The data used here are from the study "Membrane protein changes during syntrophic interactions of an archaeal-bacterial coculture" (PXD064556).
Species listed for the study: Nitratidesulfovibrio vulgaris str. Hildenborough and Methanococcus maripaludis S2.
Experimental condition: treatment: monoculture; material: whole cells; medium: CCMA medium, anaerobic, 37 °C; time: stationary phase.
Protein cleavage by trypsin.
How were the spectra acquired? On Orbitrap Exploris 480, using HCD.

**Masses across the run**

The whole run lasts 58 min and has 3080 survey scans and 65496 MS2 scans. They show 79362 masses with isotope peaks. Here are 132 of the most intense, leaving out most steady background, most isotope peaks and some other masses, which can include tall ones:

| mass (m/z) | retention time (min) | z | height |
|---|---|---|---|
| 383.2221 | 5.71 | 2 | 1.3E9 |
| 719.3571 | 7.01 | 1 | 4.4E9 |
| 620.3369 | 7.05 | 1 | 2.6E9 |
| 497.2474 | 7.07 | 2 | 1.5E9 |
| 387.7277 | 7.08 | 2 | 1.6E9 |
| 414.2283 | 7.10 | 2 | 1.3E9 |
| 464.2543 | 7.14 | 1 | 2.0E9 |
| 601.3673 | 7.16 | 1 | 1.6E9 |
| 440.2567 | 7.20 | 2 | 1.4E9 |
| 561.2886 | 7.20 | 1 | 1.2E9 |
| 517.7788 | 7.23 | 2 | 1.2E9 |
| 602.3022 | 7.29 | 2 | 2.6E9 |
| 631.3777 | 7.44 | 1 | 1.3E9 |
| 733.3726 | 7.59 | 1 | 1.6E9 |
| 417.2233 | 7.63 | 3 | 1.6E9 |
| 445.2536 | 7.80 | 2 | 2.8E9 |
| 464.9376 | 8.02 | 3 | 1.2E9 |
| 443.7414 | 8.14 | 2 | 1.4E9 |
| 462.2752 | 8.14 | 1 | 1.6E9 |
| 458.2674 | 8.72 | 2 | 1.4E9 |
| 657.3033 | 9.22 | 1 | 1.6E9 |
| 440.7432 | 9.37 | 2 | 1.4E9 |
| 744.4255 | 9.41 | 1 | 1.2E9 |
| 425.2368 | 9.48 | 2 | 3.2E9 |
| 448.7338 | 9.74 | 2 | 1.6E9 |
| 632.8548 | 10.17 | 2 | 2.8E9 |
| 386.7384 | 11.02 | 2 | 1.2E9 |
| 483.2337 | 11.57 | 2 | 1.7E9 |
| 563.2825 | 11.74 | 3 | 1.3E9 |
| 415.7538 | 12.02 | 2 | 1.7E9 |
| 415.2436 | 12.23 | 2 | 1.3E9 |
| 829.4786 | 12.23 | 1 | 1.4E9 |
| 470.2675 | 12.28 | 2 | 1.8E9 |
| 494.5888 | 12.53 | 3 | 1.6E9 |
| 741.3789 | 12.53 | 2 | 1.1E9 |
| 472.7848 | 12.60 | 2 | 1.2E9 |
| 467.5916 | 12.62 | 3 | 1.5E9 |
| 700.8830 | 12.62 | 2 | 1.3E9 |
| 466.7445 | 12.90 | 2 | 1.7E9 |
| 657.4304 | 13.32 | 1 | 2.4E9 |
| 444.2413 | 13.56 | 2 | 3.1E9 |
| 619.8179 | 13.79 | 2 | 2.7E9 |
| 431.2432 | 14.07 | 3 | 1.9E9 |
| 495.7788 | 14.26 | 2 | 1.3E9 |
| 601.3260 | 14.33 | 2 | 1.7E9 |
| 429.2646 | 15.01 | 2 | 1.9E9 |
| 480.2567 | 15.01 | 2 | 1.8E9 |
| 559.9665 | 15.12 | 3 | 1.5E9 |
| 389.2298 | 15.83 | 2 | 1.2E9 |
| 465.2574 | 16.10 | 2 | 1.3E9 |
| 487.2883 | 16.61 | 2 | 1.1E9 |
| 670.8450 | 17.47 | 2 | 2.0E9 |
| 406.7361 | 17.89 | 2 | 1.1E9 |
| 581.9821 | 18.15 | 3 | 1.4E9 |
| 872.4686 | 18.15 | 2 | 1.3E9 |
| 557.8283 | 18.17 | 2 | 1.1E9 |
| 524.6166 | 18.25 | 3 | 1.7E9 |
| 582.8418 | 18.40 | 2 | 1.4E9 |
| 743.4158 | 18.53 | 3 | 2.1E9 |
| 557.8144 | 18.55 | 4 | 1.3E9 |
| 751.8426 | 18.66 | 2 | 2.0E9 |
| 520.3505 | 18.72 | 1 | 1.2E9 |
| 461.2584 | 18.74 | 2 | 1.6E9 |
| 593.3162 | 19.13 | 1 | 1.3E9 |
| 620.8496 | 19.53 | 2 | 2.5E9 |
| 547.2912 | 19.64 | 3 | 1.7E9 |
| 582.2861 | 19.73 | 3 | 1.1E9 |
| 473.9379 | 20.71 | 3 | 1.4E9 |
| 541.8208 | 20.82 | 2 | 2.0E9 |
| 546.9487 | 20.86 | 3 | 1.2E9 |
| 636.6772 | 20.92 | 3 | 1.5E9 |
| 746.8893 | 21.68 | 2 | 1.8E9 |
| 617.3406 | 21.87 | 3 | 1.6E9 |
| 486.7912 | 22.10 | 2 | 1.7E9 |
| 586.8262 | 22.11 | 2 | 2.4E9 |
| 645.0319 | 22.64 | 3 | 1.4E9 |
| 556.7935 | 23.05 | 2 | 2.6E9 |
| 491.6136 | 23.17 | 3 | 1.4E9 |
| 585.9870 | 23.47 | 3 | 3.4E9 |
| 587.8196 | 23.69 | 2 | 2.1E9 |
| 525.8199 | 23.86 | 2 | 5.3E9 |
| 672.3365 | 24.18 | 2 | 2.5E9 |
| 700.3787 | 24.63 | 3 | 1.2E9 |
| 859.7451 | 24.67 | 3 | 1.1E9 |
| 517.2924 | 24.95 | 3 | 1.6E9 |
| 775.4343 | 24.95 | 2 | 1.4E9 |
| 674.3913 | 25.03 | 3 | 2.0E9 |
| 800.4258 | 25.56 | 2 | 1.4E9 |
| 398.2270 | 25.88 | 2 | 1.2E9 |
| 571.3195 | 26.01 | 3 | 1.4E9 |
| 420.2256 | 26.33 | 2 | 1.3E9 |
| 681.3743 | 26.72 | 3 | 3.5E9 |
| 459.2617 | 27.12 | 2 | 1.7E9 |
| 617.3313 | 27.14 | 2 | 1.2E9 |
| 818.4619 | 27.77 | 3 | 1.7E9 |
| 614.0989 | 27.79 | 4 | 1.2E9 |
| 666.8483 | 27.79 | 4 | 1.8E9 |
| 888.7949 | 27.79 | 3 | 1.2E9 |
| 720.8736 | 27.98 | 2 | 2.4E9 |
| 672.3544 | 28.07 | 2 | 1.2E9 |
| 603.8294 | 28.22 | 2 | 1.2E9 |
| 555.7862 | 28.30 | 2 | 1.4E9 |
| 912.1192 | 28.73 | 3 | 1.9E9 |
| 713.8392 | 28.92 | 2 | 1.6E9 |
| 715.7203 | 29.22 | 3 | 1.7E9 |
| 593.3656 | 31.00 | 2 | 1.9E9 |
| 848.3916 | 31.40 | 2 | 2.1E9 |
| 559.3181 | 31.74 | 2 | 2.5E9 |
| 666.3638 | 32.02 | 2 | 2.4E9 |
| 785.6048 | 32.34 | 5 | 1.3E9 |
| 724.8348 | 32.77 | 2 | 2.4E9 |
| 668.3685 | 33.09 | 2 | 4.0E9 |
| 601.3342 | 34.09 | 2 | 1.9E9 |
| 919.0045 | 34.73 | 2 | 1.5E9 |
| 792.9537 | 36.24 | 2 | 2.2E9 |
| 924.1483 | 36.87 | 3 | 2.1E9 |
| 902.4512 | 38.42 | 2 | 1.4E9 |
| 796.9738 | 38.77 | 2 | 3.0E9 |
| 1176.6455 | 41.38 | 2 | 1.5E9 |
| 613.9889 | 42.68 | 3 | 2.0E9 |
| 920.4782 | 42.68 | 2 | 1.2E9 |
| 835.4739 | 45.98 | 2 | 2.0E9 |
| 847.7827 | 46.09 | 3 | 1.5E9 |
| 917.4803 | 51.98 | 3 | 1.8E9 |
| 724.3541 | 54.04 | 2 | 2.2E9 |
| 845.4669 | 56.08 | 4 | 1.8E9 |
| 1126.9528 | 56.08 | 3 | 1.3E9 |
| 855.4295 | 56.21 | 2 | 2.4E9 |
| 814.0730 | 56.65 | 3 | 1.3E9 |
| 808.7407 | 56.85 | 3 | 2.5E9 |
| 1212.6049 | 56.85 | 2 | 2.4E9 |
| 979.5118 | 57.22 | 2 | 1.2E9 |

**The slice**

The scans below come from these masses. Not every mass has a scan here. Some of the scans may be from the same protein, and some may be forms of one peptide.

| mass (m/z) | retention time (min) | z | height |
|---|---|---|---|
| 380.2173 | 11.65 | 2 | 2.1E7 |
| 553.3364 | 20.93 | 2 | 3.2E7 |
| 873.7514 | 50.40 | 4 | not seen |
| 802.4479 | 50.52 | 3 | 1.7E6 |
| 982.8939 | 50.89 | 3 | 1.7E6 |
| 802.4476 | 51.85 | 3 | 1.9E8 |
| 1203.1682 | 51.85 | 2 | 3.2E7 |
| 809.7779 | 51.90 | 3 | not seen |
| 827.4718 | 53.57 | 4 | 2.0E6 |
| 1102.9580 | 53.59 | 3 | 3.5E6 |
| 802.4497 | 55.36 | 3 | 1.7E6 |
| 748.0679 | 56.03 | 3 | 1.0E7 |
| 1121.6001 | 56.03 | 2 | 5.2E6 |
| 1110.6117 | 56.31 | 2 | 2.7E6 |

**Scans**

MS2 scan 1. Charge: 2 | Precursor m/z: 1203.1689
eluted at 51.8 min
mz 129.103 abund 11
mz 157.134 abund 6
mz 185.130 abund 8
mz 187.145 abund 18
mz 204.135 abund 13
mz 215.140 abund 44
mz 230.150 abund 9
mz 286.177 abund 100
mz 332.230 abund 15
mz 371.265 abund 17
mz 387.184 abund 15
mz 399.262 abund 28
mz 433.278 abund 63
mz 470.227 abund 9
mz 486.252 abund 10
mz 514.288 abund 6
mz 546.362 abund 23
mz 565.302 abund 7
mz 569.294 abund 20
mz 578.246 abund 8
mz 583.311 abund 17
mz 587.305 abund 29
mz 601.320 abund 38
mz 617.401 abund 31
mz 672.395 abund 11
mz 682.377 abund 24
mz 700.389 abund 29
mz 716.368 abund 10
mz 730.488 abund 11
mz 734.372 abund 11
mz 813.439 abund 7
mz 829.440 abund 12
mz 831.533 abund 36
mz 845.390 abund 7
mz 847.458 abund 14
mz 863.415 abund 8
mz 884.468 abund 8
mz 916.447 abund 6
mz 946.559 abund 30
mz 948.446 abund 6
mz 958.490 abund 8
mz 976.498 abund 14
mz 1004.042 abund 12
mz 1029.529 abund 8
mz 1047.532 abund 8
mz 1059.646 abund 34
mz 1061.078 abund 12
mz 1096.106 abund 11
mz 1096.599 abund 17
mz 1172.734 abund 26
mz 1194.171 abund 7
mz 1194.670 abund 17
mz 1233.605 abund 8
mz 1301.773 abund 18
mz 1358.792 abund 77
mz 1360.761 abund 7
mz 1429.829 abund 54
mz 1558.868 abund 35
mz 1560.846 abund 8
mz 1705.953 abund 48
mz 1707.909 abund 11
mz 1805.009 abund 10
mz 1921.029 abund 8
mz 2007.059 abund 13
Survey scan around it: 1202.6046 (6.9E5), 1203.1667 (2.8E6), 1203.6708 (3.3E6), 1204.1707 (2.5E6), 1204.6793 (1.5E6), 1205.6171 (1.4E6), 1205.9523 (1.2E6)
What it could be:
#1 TLAISDVFEAGEIIDTLAITKGK [99%]
Source protein: Large ribosomal subunit protein uL3 (rpl3, Q6LX10)
Explained peaks: 204.14 [y2]; 332.23 [y3]; 433.28 [y4]; 546.36 [y5]; 617.40 [y6]; 730.49 [y7]; 831.53 [y8]; 946.56 [y9]; 1059.65 [y10]; 1172.73 [y11]; 1301.77 [y12]; 1358.79 [y13]; 1429.83 [y14]; 1558.87 [y15]; 1705.95 [y16]; 1805.01 [y17]; 2007.06 [y19]; 1004.04 [y19(2+)]; 1096.11 [y21(2+)]; 215.14 [b2]; 286.18 [b3]; 399.26 [b4]; 601.32 [b6]; 700.39 [b7]; 847.46 [b8]; 976.50 [b9]; 1047.53 [b10]; 1233.61 [b12]; 129.10 [y1-H2O]; 583.31 [b6-H2O]; 682.38 [b7-H2O]; 829.44 [b8-H2O]; 958.49 [b9-H2O]; 1029.53 [b10-H2O]; 187.15 [a2]; 371.27 [a4]; 672.40 [a7]; 1194.17 [p-H2O(2+)]; 157.13 [internal LA-CO]; 185.13 [internal LA]; 230.15 [internal TK]; 1096.60 [y21(2+) M+1]; 1194.67 [p-H2O(2+) M+1]

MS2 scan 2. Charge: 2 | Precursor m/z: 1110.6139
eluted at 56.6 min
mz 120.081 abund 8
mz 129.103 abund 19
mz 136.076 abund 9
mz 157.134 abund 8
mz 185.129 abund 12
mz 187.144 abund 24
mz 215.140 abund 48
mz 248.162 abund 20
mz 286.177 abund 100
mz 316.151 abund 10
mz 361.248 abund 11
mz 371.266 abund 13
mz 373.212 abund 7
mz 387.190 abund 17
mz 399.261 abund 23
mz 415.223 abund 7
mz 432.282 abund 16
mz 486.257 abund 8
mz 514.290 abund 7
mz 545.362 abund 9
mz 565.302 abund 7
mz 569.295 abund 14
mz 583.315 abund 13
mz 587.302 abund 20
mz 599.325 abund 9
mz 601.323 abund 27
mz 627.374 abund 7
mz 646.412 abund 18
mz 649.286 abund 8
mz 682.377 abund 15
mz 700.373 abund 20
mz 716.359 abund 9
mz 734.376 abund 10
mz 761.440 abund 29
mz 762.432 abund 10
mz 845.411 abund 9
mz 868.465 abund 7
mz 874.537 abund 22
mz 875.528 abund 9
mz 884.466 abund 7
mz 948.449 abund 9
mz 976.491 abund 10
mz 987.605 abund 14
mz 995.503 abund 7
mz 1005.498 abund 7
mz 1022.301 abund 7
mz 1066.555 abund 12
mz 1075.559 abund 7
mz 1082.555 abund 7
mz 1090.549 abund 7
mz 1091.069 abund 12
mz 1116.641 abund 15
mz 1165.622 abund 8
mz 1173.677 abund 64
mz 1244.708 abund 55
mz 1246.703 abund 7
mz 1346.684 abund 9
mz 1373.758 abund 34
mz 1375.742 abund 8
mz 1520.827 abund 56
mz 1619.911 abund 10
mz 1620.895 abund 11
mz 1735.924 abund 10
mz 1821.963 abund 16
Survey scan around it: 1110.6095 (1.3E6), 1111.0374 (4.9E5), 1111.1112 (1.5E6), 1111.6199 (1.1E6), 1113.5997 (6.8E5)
Compared with scan 1, the neutral mass is about 185.11 Da lighter. The peaks in common include scan 1's b2, b3, b4, b6 and b9. Moved by the same mass: scan 1's y4 to 248.16 (y2 here), y5 to 361.25 (y3 here), y6 to 432.28 (y4 here), y8 to 646.41 (y6 here), y9 to 761.44 (y7 here).
What it could be:
#1 TLAISDVFEAGEIIDTLAITK [99%]
Source protein: Large ribosomal subunit protein uL3 (rpl3, Q6LX10)
Explained peaks: 248.16 [y2]; 361.25 [y3]; 432.28 [y4]; 545.36 [y5]; 646.41 [y6]; 761.44 [y7]; 874.54 [y8]; 987.61 [y9]; 1116.64 [y10]; 1173.68 [y11]; 1244.71 [y12]; 1373.76 [y13]; 1520.83 [y14]; 1619.91 [y15]; 1821.96 [y17]; 215.14 [b2]; 286.18 [b3]; 399.26 [b4]; 601.32 [b6]; 976.49 [b9]; 1346.68 [b13]; 129.10 [y1-H2O]; 583.32 [b6-H2O]; 682.38 [b7-H2O]; 187.14 [a2]; 371.27 [a4]; 157.13 [internal LA-CO]; 185.13 [internal LA]; 316.15 [internal ISD]; 387.19 [internal AISD]; 415.22 [internal ISDV]; 120.08 [Imm-F]

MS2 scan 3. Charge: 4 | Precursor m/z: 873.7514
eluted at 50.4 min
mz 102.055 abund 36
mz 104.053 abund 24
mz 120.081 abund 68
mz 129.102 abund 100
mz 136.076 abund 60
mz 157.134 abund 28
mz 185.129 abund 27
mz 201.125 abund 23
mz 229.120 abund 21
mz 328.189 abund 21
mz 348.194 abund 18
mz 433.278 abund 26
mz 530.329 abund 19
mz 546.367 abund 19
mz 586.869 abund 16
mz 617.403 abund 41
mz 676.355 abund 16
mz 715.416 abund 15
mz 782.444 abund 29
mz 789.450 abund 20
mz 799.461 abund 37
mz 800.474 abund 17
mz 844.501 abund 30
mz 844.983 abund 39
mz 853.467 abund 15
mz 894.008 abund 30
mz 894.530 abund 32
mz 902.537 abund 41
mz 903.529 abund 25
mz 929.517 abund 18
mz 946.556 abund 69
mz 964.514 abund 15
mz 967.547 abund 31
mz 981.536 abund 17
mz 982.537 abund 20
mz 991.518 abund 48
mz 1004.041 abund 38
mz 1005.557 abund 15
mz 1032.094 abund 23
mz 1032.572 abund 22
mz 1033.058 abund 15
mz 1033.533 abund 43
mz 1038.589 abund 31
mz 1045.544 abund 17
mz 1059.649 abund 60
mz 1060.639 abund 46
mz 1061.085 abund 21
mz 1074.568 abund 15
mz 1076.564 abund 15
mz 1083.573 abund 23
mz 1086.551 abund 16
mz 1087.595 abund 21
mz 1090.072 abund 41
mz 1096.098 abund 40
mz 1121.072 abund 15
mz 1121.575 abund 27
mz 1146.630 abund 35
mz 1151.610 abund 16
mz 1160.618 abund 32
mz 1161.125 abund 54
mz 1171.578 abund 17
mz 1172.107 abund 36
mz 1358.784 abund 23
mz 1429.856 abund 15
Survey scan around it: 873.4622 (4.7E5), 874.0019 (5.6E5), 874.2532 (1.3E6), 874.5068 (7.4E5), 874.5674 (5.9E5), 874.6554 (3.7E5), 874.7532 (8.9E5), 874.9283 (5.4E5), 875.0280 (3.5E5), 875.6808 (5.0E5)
Against scan 1, this peptide measures about 1086.65 Da heavier. Recurring here: scan 1's y4, y5, y6, y9, y10, y13 and y19(2+).
What it could be:
#1 LAYAKEILGKTLAISDVFEAGEIIDTLAITKGK [99%]
Source protein: Large ribosomal subunit protein uL3 (rpl3, Q6LX10)
Explained peaks: 433.28 [y4]; 546.37 [y5]; 617.40 [y6]; 946.56 [y9]; 1059.65 [y10]; 530.33 [y10(2+)]; 586.87 [y11(2+)]; 1358.78 [y13]; 715.42 [y14(2+)]; 853.47 [y16(2+)]; 1004.04 [y19(2+)]; 982.54 [y28(3+)]; 185.13 [b2]; 348.19 [b3]; 676.36 [b6]; 789.45 [b7]; 902.54 [b8]; 844.50 [b16(2+)]; 894.01 [b17(2+)]; 967.55 [b18(2+)]; 1032.09 [b19(2+)]; 1096.10 [b21(2+)]; 1160.62 [b22(2+)]; 129.10 [y1-H2O]; 929.52 [y9-NH3]; 1087.60 [b21-NH3(2+)]; 1151.61 [b22-H2O(2+)]; 157.13 [a2]; 201.13 [internal IS]; 229.12 [internal ID]; 102.06 [Imm-E]; 120.08 [Imm-F]; 136.08 [Imm-Y]; 1161.13 [b22(2+) M+1]

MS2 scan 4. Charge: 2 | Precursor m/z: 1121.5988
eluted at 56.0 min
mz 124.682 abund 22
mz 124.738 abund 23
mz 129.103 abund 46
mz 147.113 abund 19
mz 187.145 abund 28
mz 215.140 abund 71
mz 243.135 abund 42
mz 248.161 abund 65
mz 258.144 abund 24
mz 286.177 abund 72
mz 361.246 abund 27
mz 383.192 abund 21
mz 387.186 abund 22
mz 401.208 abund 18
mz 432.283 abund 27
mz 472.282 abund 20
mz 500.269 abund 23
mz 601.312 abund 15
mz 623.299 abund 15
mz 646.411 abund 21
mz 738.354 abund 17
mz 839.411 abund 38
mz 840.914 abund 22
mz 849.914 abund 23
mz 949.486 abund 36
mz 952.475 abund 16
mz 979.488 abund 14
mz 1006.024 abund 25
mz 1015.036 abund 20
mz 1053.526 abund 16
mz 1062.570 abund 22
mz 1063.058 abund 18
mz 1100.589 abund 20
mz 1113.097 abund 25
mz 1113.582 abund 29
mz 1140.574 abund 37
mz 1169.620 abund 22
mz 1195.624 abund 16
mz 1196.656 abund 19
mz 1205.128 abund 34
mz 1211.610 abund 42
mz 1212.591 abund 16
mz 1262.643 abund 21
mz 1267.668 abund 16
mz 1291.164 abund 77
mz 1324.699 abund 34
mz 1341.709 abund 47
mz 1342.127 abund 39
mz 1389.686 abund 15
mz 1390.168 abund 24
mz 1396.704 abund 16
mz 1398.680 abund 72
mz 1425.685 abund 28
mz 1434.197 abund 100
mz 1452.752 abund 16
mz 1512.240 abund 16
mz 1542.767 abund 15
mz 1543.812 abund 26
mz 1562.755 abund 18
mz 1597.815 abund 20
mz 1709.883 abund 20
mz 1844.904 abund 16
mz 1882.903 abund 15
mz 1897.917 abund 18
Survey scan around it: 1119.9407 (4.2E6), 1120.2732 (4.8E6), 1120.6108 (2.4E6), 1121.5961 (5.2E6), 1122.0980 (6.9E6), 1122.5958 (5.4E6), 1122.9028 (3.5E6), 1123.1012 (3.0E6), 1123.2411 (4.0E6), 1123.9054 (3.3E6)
What it could be:
#1 TLAISDVFEAGEIIDTLAITK plus a sodium ion in place of a proton (+21.982 Da), site not determined [40%]
Source protein: Large ribosomal subunit protein uL3 (rpl3, Q6LX10), if the peptide is right
Explained peaks: 147.11 [y1]; 248.16 [y2]; 361.25 [y3]; 432.28 [y4]; 646.41 [y6]; 215.14 [b2]; 286.18 [b3]; 129.10 [y1-H2O]; 1006.02 [y19-NH3(2+)]; 187.15 [a2]; 387.19 [internal AISD]

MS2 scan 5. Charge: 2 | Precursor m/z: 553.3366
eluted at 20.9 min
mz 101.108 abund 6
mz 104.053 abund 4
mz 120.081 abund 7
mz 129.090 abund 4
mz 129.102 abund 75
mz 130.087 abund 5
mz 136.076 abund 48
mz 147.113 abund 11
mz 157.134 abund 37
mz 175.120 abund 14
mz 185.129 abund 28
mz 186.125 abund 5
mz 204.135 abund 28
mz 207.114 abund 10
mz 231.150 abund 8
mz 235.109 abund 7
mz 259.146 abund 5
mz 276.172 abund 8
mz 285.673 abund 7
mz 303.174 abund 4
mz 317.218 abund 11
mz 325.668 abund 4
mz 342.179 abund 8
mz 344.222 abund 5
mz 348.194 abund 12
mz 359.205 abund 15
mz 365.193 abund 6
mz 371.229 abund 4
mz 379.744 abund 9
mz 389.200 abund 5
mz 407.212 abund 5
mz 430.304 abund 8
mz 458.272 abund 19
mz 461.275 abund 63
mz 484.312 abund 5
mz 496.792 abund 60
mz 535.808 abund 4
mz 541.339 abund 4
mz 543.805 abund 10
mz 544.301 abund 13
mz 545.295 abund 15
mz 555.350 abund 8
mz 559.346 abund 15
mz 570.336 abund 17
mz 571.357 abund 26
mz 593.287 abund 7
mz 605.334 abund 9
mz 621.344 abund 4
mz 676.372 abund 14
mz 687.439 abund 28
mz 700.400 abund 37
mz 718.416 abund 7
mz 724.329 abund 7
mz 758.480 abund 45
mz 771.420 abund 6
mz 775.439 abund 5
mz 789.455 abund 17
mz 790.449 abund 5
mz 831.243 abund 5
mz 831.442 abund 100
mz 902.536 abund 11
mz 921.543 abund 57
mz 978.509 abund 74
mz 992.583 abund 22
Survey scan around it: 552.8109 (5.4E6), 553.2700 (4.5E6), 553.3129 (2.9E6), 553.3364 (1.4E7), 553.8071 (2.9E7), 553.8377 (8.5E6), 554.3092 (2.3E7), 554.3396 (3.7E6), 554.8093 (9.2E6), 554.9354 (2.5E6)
Compared with scan 3, this peptide measures about 2386.32 Da lighter. Shared peaks include scan 3's b2, b3, b7 and b8.
What it could be:
#1 LAYAKEILGK [99%]
Source protein: Large ribosomal subunit protein uL3 (rpl3, Q6LX10)
Explained peaks: 147.11 [y1]; 204.14 [y2]; 317.22 [y3]; 430.30 [y4]; 559.35 [y5]; 687.44 [y6]; 344.22 [y6(2+)]; 758.48 [y7]; 379.74 [y7(2+)]; 921.54 [y8]; 461.28 [y8(2+)]; 992.58 [y9]; 496.79 [y9(2+)]; 185.13 [b2]; 348.19 [b3]; 676.37 [b6]; 789.46 [b7]; 902.54 [b8]; 129.10 [y1-H2O]; 130.09 [y1-NH3]; 186.13 [y2-H2O]; 541.34 [y5-H2O]; 371.23 [y7-NH3(2+)]; 157.13 [a2]; 207.11 [internal AY-CO]; 235.11 [internal AY]; 484.31 [internal KEIL]; 101.11 [Imm-K]; 136.08 [Imm-Y]
Likely co-fragmented peptide: KFMEIVPSR (2+), giving 175.12 [y1]; 276.17 [b2]; 359.21 [y3]; 407.21 [b3]; 458.27 [y4]; 571.36 [y5]; 700.40 [y6]; 831.44 [y7]; 978.51 [y8]

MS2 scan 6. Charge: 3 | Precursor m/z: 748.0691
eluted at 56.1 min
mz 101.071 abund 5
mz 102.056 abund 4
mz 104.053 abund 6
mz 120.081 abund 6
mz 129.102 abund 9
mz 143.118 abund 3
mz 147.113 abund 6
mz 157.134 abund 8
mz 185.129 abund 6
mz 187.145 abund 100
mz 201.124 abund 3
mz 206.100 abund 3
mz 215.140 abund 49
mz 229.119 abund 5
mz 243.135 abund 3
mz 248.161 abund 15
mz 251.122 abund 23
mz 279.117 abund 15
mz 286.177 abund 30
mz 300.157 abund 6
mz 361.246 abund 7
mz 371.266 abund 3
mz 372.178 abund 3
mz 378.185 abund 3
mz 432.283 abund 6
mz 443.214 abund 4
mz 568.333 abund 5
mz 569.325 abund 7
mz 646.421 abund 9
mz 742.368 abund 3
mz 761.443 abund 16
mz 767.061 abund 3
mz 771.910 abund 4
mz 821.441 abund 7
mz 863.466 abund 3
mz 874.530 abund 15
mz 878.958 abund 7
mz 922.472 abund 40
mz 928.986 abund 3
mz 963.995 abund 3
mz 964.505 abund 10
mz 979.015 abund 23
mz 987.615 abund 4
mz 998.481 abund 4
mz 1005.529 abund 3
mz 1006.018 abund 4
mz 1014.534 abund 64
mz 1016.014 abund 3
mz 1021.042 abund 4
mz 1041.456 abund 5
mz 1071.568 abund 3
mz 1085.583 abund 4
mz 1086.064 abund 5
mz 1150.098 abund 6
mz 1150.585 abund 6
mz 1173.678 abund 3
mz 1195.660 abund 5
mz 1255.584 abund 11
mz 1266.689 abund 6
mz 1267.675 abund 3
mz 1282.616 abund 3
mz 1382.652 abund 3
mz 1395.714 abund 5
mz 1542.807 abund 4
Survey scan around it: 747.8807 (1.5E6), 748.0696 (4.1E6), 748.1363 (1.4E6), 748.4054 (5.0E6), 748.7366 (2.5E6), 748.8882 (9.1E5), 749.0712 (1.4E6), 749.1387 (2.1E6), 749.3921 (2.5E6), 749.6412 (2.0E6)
Relative to scan 2, this peptide measures about 21.97 Da heavier. Shared peaks include that scan's y2, y3, y4, y6, y7, y8, y9 and y11. Moved by the same mass: scan 2's b9 to 998.48, y14 to 1542.81.
What it could be:
#1 TLAISDVFEAGEIIDTLAITK + a sodium ion in place of a proton (+21.982 Da) (site open) [90%]
Source protein: Large ribosomal subunit protein uL3 (rpl3, Q6LX10)
Explained peaks: 147.11 [y1]; 248.16 [y2]; 361.25 [y3]; 432.28 [y4]; 646.42 [y6]; 761.44 [y7]; 874.53 [y8]; 987.62 [y9]; 1173.68 [y11]; 1542.81 [y14]; 771.91 [y14(2+)]; 821.44 [y15(2+)]; 878.96 [y16(2+)]; 922.47 [y17(2+)]; 979.02 [y18(2+)]; 1014.53 [y19(2+)]; 215.14 [b2]; 286.18 [b3]; 998.48 [b9]; 1255.58 [b12]; 129.10 [y1-H2O]; 1005.53 [y19-H2O(2+)]; 1006.02 [y19-NH3(2+)]; 187.15 [a2]; 157.13 [internal LA-CO]; 185.13 [internal LA]; 201.12 [internal IS]; 229.12 [internal ID]; 243.14 [internal EI]; 300.16 [internal GEI]; 102.06 [Imm-E]; 120.08 [Imm-F]

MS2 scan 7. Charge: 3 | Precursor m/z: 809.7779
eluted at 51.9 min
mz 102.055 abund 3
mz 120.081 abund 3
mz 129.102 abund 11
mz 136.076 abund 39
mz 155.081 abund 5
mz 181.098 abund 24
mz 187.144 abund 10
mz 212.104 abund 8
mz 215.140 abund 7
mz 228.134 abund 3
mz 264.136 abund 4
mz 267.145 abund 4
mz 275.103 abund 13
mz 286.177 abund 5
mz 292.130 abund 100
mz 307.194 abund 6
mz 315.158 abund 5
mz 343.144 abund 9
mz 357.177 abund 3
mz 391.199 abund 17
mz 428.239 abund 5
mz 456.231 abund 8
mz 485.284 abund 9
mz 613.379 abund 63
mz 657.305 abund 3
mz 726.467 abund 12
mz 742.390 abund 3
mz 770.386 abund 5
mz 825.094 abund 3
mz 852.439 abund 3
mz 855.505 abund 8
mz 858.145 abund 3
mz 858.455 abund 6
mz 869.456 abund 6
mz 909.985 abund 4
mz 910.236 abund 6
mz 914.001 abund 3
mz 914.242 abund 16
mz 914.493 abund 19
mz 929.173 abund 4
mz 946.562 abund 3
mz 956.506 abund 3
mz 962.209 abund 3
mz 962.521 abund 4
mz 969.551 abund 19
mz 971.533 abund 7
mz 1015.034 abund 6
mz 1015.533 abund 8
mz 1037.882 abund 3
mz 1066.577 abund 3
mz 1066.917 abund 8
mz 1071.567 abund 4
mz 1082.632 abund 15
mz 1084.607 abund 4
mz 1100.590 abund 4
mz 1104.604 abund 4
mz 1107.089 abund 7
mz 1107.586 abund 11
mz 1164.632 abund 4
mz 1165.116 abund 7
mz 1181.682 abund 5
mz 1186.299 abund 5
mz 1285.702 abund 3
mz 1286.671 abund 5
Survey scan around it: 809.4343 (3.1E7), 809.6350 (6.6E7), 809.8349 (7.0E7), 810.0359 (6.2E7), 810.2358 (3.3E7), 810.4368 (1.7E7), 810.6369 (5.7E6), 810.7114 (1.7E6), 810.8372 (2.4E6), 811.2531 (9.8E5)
What it could be:
#1 TLAISDVFEAGEIIDTLAITKGK + a sodium ion in place of a proton (+21.982 Da) (site open) [40%]
Source protein: Large ribosomal subunit protein uL3 (rpl3, Q6LX10), if the peptide is right
Explained peaks: 946.56 [y9]; 914.00 [y17(2+)]; 1015.03 [y19(2+)]; 1071.57 [y20(2+)]; 1107.09 [y21(2+)]; 215.14 [b2]; 286.18 [b3]; 129.10 [y1-H2O]; 187.14 [a2]; 102.06 [Imm-E]; 120.08 [Imm-F]; 1015.53 [y19(2+) M+1]; 1107.59 [y21(2+) M+1]

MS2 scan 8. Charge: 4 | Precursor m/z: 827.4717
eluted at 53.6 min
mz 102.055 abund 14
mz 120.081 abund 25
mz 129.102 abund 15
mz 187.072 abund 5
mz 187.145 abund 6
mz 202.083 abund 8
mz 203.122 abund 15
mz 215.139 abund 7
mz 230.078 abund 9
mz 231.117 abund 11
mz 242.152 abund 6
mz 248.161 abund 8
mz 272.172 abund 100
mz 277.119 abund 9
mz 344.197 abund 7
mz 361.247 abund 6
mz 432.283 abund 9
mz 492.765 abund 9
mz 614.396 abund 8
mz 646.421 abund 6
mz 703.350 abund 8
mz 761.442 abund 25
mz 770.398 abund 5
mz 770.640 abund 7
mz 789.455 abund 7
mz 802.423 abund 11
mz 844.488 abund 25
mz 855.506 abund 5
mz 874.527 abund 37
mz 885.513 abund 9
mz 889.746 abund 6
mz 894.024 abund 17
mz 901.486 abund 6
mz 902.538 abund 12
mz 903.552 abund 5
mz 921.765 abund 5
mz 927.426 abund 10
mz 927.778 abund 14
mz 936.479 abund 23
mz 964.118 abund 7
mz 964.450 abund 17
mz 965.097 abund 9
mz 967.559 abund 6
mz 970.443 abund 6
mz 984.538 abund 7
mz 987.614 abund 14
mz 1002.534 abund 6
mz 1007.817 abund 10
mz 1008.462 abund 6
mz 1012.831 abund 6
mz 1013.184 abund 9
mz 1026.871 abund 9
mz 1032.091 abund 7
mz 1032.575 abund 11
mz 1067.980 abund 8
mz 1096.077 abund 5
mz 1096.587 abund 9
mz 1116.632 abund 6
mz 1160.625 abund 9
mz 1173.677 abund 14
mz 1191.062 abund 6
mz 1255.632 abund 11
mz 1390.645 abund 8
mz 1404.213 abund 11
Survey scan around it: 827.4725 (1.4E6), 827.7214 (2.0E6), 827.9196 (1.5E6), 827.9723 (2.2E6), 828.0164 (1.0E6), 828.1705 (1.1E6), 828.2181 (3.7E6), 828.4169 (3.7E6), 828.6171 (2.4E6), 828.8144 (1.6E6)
Against scan 3, this peptide measures about 185.12 Da lighter. The peaks in common include scan 3's b7, b8, b16(2+), b17(2+), b18(2+), b19(2+) and b22(2+). Moved by the same mass: that scan's y4 to 248.16 (y2 here), y5 to 361.25 (y3 here), y6 to 432.28 (y4 here), y9 to 761.44 (y7 here), y10 to 874.53 (y8 here).
What it could be:
#1 LAYAKEILGKTLAISDVFEAGEIIDTLAITK [99%]
Source protein: Large ribosomal subunit protein uL3 (rpl3, Q6LX10)
Explained peaks: 248.16 [y2]; 361.25 [y3]; 432.28 [y4]; 646.42 [y6]; 761.44 [y7]; 874.53 [y8]; 987.61 [y9]; 1173.68 [y11]; 789.46 [b7]; 902.54 [b8]; 844.49 [b16(2+)]; 894.02 [b17(2+)]; 967.56 [b18(2+)]; 1032.09 [b19(2+)]; 1160.63 [b22(2+)]; 129.10 [y1-H2O]; 885.51 [b8-NH3]; 102.06 [Imm-E]; 120.08 [Imm-F]
Likely co-fragmented peptide: MVVEPFVVTILQNGDIFVHDYEESEENEKMPKKEI (5+), giving 231.12 [b2]; 703.35 [b6]; 802.42 [b7]; 901.49 [b8]; 1002.53 [b9]

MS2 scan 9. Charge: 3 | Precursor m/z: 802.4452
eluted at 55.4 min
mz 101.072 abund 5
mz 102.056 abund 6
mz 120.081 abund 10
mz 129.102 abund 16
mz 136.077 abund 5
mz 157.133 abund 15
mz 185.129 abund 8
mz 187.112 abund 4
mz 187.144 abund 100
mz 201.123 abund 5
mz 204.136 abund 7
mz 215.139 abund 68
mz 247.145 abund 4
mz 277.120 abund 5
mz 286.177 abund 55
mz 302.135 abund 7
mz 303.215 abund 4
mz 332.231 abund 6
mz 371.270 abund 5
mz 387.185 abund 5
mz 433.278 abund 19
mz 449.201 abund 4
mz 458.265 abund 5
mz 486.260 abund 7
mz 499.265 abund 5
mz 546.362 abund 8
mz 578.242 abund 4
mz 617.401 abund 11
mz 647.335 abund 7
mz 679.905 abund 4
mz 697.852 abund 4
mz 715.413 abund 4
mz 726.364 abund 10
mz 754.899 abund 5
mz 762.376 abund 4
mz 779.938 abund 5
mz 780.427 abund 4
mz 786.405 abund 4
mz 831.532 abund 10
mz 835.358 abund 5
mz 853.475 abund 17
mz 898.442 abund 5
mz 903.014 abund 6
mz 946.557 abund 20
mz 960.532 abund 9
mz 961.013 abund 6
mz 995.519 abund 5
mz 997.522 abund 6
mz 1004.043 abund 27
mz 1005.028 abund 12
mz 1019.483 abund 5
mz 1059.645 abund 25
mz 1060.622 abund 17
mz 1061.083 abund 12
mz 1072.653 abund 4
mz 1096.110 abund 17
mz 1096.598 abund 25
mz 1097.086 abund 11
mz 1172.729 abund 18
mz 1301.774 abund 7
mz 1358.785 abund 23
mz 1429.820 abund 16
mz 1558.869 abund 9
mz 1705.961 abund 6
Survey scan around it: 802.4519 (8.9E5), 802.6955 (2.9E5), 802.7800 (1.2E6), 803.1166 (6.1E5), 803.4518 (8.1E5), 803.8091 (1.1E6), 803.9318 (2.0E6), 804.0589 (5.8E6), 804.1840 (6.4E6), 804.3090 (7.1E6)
Same neutral mass as scan 1, in a different charge state, but 4 min later. Shared peaks include that scan's y11, y12, y13, y14, y15, y16, y19(2+) and y21(2+).
What it could be:
#1 TLAISDVFEAGEIIDTLAITKGK [99%]
Source protein: Large ribosomal subunit protein uL3 (rpl3, Q6LX10)
Explained peaks: 204.14 [y2]; 332.23 [y3]; 433.28 [y4]; 546.36 [y5]; 617.40 [y6]; 831.53 [y8]; 946.56 [y9]; 1059.65 [y10]; 1172.73 [y11]; 1301.77 [y12]; 1358.79 [y13]; 679.91 [y13(2+)]; 1429.82 [y14]; 715.41 [y14(2+)]; 1558.87 [y15]; 779.94 [y15(2+)]; 1705.96 [y16]; 853.48 [y16(2+)]; 903.01 [y17(2+)]; 960.53 [y18(2+)]; 1004.04 [y19(2+)]; 1096.11 [y21(2+)]; 215.14 [b2]; 286.18 [b3]; 129.10 [y1-H2O]; 995.52 [y19-NH3(2+)]; 187.14 [a2]; 157.13 [internal LA-CO]; 185.13 [internal LA]; 201.12 [internal IS]; 247.15 [internal VF]; 277.12 [internal FE]; 302.14 [internal SDV]; 449.20 [internal SDVF]; 102.06 [Imm-E]; 120.08 [Imm-F]

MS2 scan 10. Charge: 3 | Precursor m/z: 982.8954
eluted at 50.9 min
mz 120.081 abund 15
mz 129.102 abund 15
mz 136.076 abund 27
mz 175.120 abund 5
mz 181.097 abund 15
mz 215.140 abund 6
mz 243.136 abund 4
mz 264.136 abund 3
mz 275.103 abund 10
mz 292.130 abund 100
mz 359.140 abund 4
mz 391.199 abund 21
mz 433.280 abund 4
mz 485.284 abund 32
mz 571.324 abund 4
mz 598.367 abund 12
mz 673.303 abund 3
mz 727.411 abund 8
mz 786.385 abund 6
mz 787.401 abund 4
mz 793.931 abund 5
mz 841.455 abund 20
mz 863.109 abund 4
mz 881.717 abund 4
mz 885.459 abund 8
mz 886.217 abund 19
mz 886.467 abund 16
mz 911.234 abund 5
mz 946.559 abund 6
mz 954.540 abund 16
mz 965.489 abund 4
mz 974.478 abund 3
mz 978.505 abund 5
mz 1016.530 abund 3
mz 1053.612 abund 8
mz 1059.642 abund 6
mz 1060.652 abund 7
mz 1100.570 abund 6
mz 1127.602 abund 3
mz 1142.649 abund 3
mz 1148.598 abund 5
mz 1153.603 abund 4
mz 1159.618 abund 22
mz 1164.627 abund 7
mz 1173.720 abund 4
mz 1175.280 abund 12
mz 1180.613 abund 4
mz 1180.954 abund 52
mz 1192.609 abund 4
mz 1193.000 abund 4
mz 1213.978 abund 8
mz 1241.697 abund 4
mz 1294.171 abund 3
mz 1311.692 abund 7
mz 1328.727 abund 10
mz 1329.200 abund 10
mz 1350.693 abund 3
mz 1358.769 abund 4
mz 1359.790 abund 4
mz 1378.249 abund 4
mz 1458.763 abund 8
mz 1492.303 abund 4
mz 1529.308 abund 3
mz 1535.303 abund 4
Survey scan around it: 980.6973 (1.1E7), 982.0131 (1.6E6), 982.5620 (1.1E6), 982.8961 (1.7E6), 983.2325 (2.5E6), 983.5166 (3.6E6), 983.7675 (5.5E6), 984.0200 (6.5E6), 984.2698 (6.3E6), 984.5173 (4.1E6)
What it could be:
#1 EILGKTLAISDVFEAGEIIDTLAITKGK picked at isotope +1 [60%]
Source protein: Large ribosomal subunit protein uL3 (rpl3, Q6LX10), if the peptide is right
Explained peaks: 433.28 [y4]; 946.56 [y9]; 1059.64 [y10]; 1358.77 [y13]; 243.14 [b2]; 571.32 [b11(2+)]; 129.10 [y1-H2O]; 215.14 [a2]; 120.08 [Imm-F]; 1060.65 [y10 M+1]

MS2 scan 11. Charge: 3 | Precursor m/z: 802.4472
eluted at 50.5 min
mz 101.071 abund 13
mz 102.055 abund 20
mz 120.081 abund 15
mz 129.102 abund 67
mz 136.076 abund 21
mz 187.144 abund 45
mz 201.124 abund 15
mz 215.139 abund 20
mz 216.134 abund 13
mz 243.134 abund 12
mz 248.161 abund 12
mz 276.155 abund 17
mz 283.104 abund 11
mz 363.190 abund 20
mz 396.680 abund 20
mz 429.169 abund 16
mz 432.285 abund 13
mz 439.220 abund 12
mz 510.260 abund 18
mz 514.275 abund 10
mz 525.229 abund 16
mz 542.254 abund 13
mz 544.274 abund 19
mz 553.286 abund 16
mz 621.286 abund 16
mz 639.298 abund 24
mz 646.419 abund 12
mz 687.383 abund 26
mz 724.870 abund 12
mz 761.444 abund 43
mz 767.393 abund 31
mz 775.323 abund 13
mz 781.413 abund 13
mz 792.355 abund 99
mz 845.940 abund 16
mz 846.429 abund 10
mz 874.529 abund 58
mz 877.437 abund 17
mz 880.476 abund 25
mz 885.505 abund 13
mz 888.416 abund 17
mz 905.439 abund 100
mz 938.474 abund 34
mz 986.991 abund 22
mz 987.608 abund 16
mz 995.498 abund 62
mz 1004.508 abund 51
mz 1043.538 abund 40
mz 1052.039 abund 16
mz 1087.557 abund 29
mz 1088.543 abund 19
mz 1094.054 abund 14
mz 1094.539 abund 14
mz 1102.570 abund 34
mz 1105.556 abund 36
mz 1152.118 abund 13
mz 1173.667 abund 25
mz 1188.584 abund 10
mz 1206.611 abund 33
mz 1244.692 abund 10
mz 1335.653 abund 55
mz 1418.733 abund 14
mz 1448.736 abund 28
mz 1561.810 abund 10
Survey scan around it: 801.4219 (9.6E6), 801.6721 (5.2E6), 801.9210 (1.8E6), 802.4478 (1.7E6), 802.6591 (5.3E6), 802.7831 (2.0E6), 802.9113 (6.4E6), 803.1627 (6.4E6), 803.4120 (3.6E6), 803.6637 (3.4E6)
Against scan 2, this peptide measures about 185.11 Da heavier. The peaks in common include scan 2's y2, y4, y6, y7, y8, y9, y11 and y12.
What it could be:
#1 GKTLAISDVFEAGEIIDTLAITK [90%]
Source protein: Large ribosomal subunit protein uL3 (rpl3, Q6LX10)
Explained peaks: 248.16 [y2]; 432.29 [y4]; 646.42 [y6]; 761.44 [y7]; 874.53 [y8]; 987.61 [y9]; 1173.67 [y11]; 1244.69 [y12]; 687.38 [y13(2+)]; 885.51 [b9]; 1418.73 [b14]; 880.48 [b17(2+)]; 129.10 [y1-H2O]; 102.06 [Imm-E]; 120.08 [Imm-F]

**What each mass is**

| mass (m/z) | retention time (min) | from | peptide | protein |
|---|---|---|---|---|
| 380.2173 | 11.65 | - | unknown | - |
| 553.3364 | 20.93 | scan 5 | LAYAKEILGK | rpl3 |
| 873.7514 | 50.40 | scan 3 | LAYAKEILGKTLAISDVFEAGEIIDTLAITKGK | rpl3 |
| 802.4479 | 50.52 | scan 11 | GKTLAISDVFEAGEIIDTLAITK | rpl3 |
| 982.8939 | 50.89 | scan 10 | EILGKTLAISDVFEAGEIIDTLAITKGK picked at isotope +1 (uncertain) | rpl3, if the peptide is right |
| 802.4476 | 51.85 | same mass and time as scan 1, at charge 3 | TLAISDVFEAGEIIDTLAITKGK | rpl3 |
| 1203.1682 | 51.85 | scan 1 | TLAISDVFEAGEIIDTLAITKGK | rpl3 |
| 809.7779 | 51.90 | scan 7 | TLAISDVFEAGEIIDTLAITKGK plus a sodium ion in place of a proton (+21.982 Da), site not determined (only a guess) | rpl3, if the peptide is right |
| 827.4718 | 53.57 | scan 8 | LAYAKEILGKTLAISDVFEAGEIIDTLAITK | rpl3 |
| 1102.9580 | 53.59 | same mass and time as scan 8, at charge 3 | LAYAKEILGKTLAISDVFEAGEIIDTLAITK | rpl3 |
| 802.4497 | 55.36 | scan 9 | TLAISDVFEAGEIIDTLAITKGK | rpl3 |
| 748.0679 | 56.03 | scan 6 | TLAISDVFEAGEIIDTLAITK and a sodium ion in place of a proton (+21.982 Da), position not fixed by the fragments | rpl3 |
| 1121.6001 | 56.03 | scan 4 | TLAISDVFEAGEIIDTLAITK + a sodium ion in place of a proton (+21.982 Da) (site open) (only a guess) | rpl3, if the peptide is right |
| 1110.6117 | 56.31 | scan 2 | TLAISDVFEAGEIIDTLAITK | rpl3 |

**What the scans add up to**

- Scans 1, 2, 3, 5, 6, 8, 9 and 11: 6 peptides of Large ribosomal subunit protein uL3 (rpl3, Q6LX10). These scans cover residues 172-204 of its 334 residues. Scans 4, 7 and 10 may belong here too.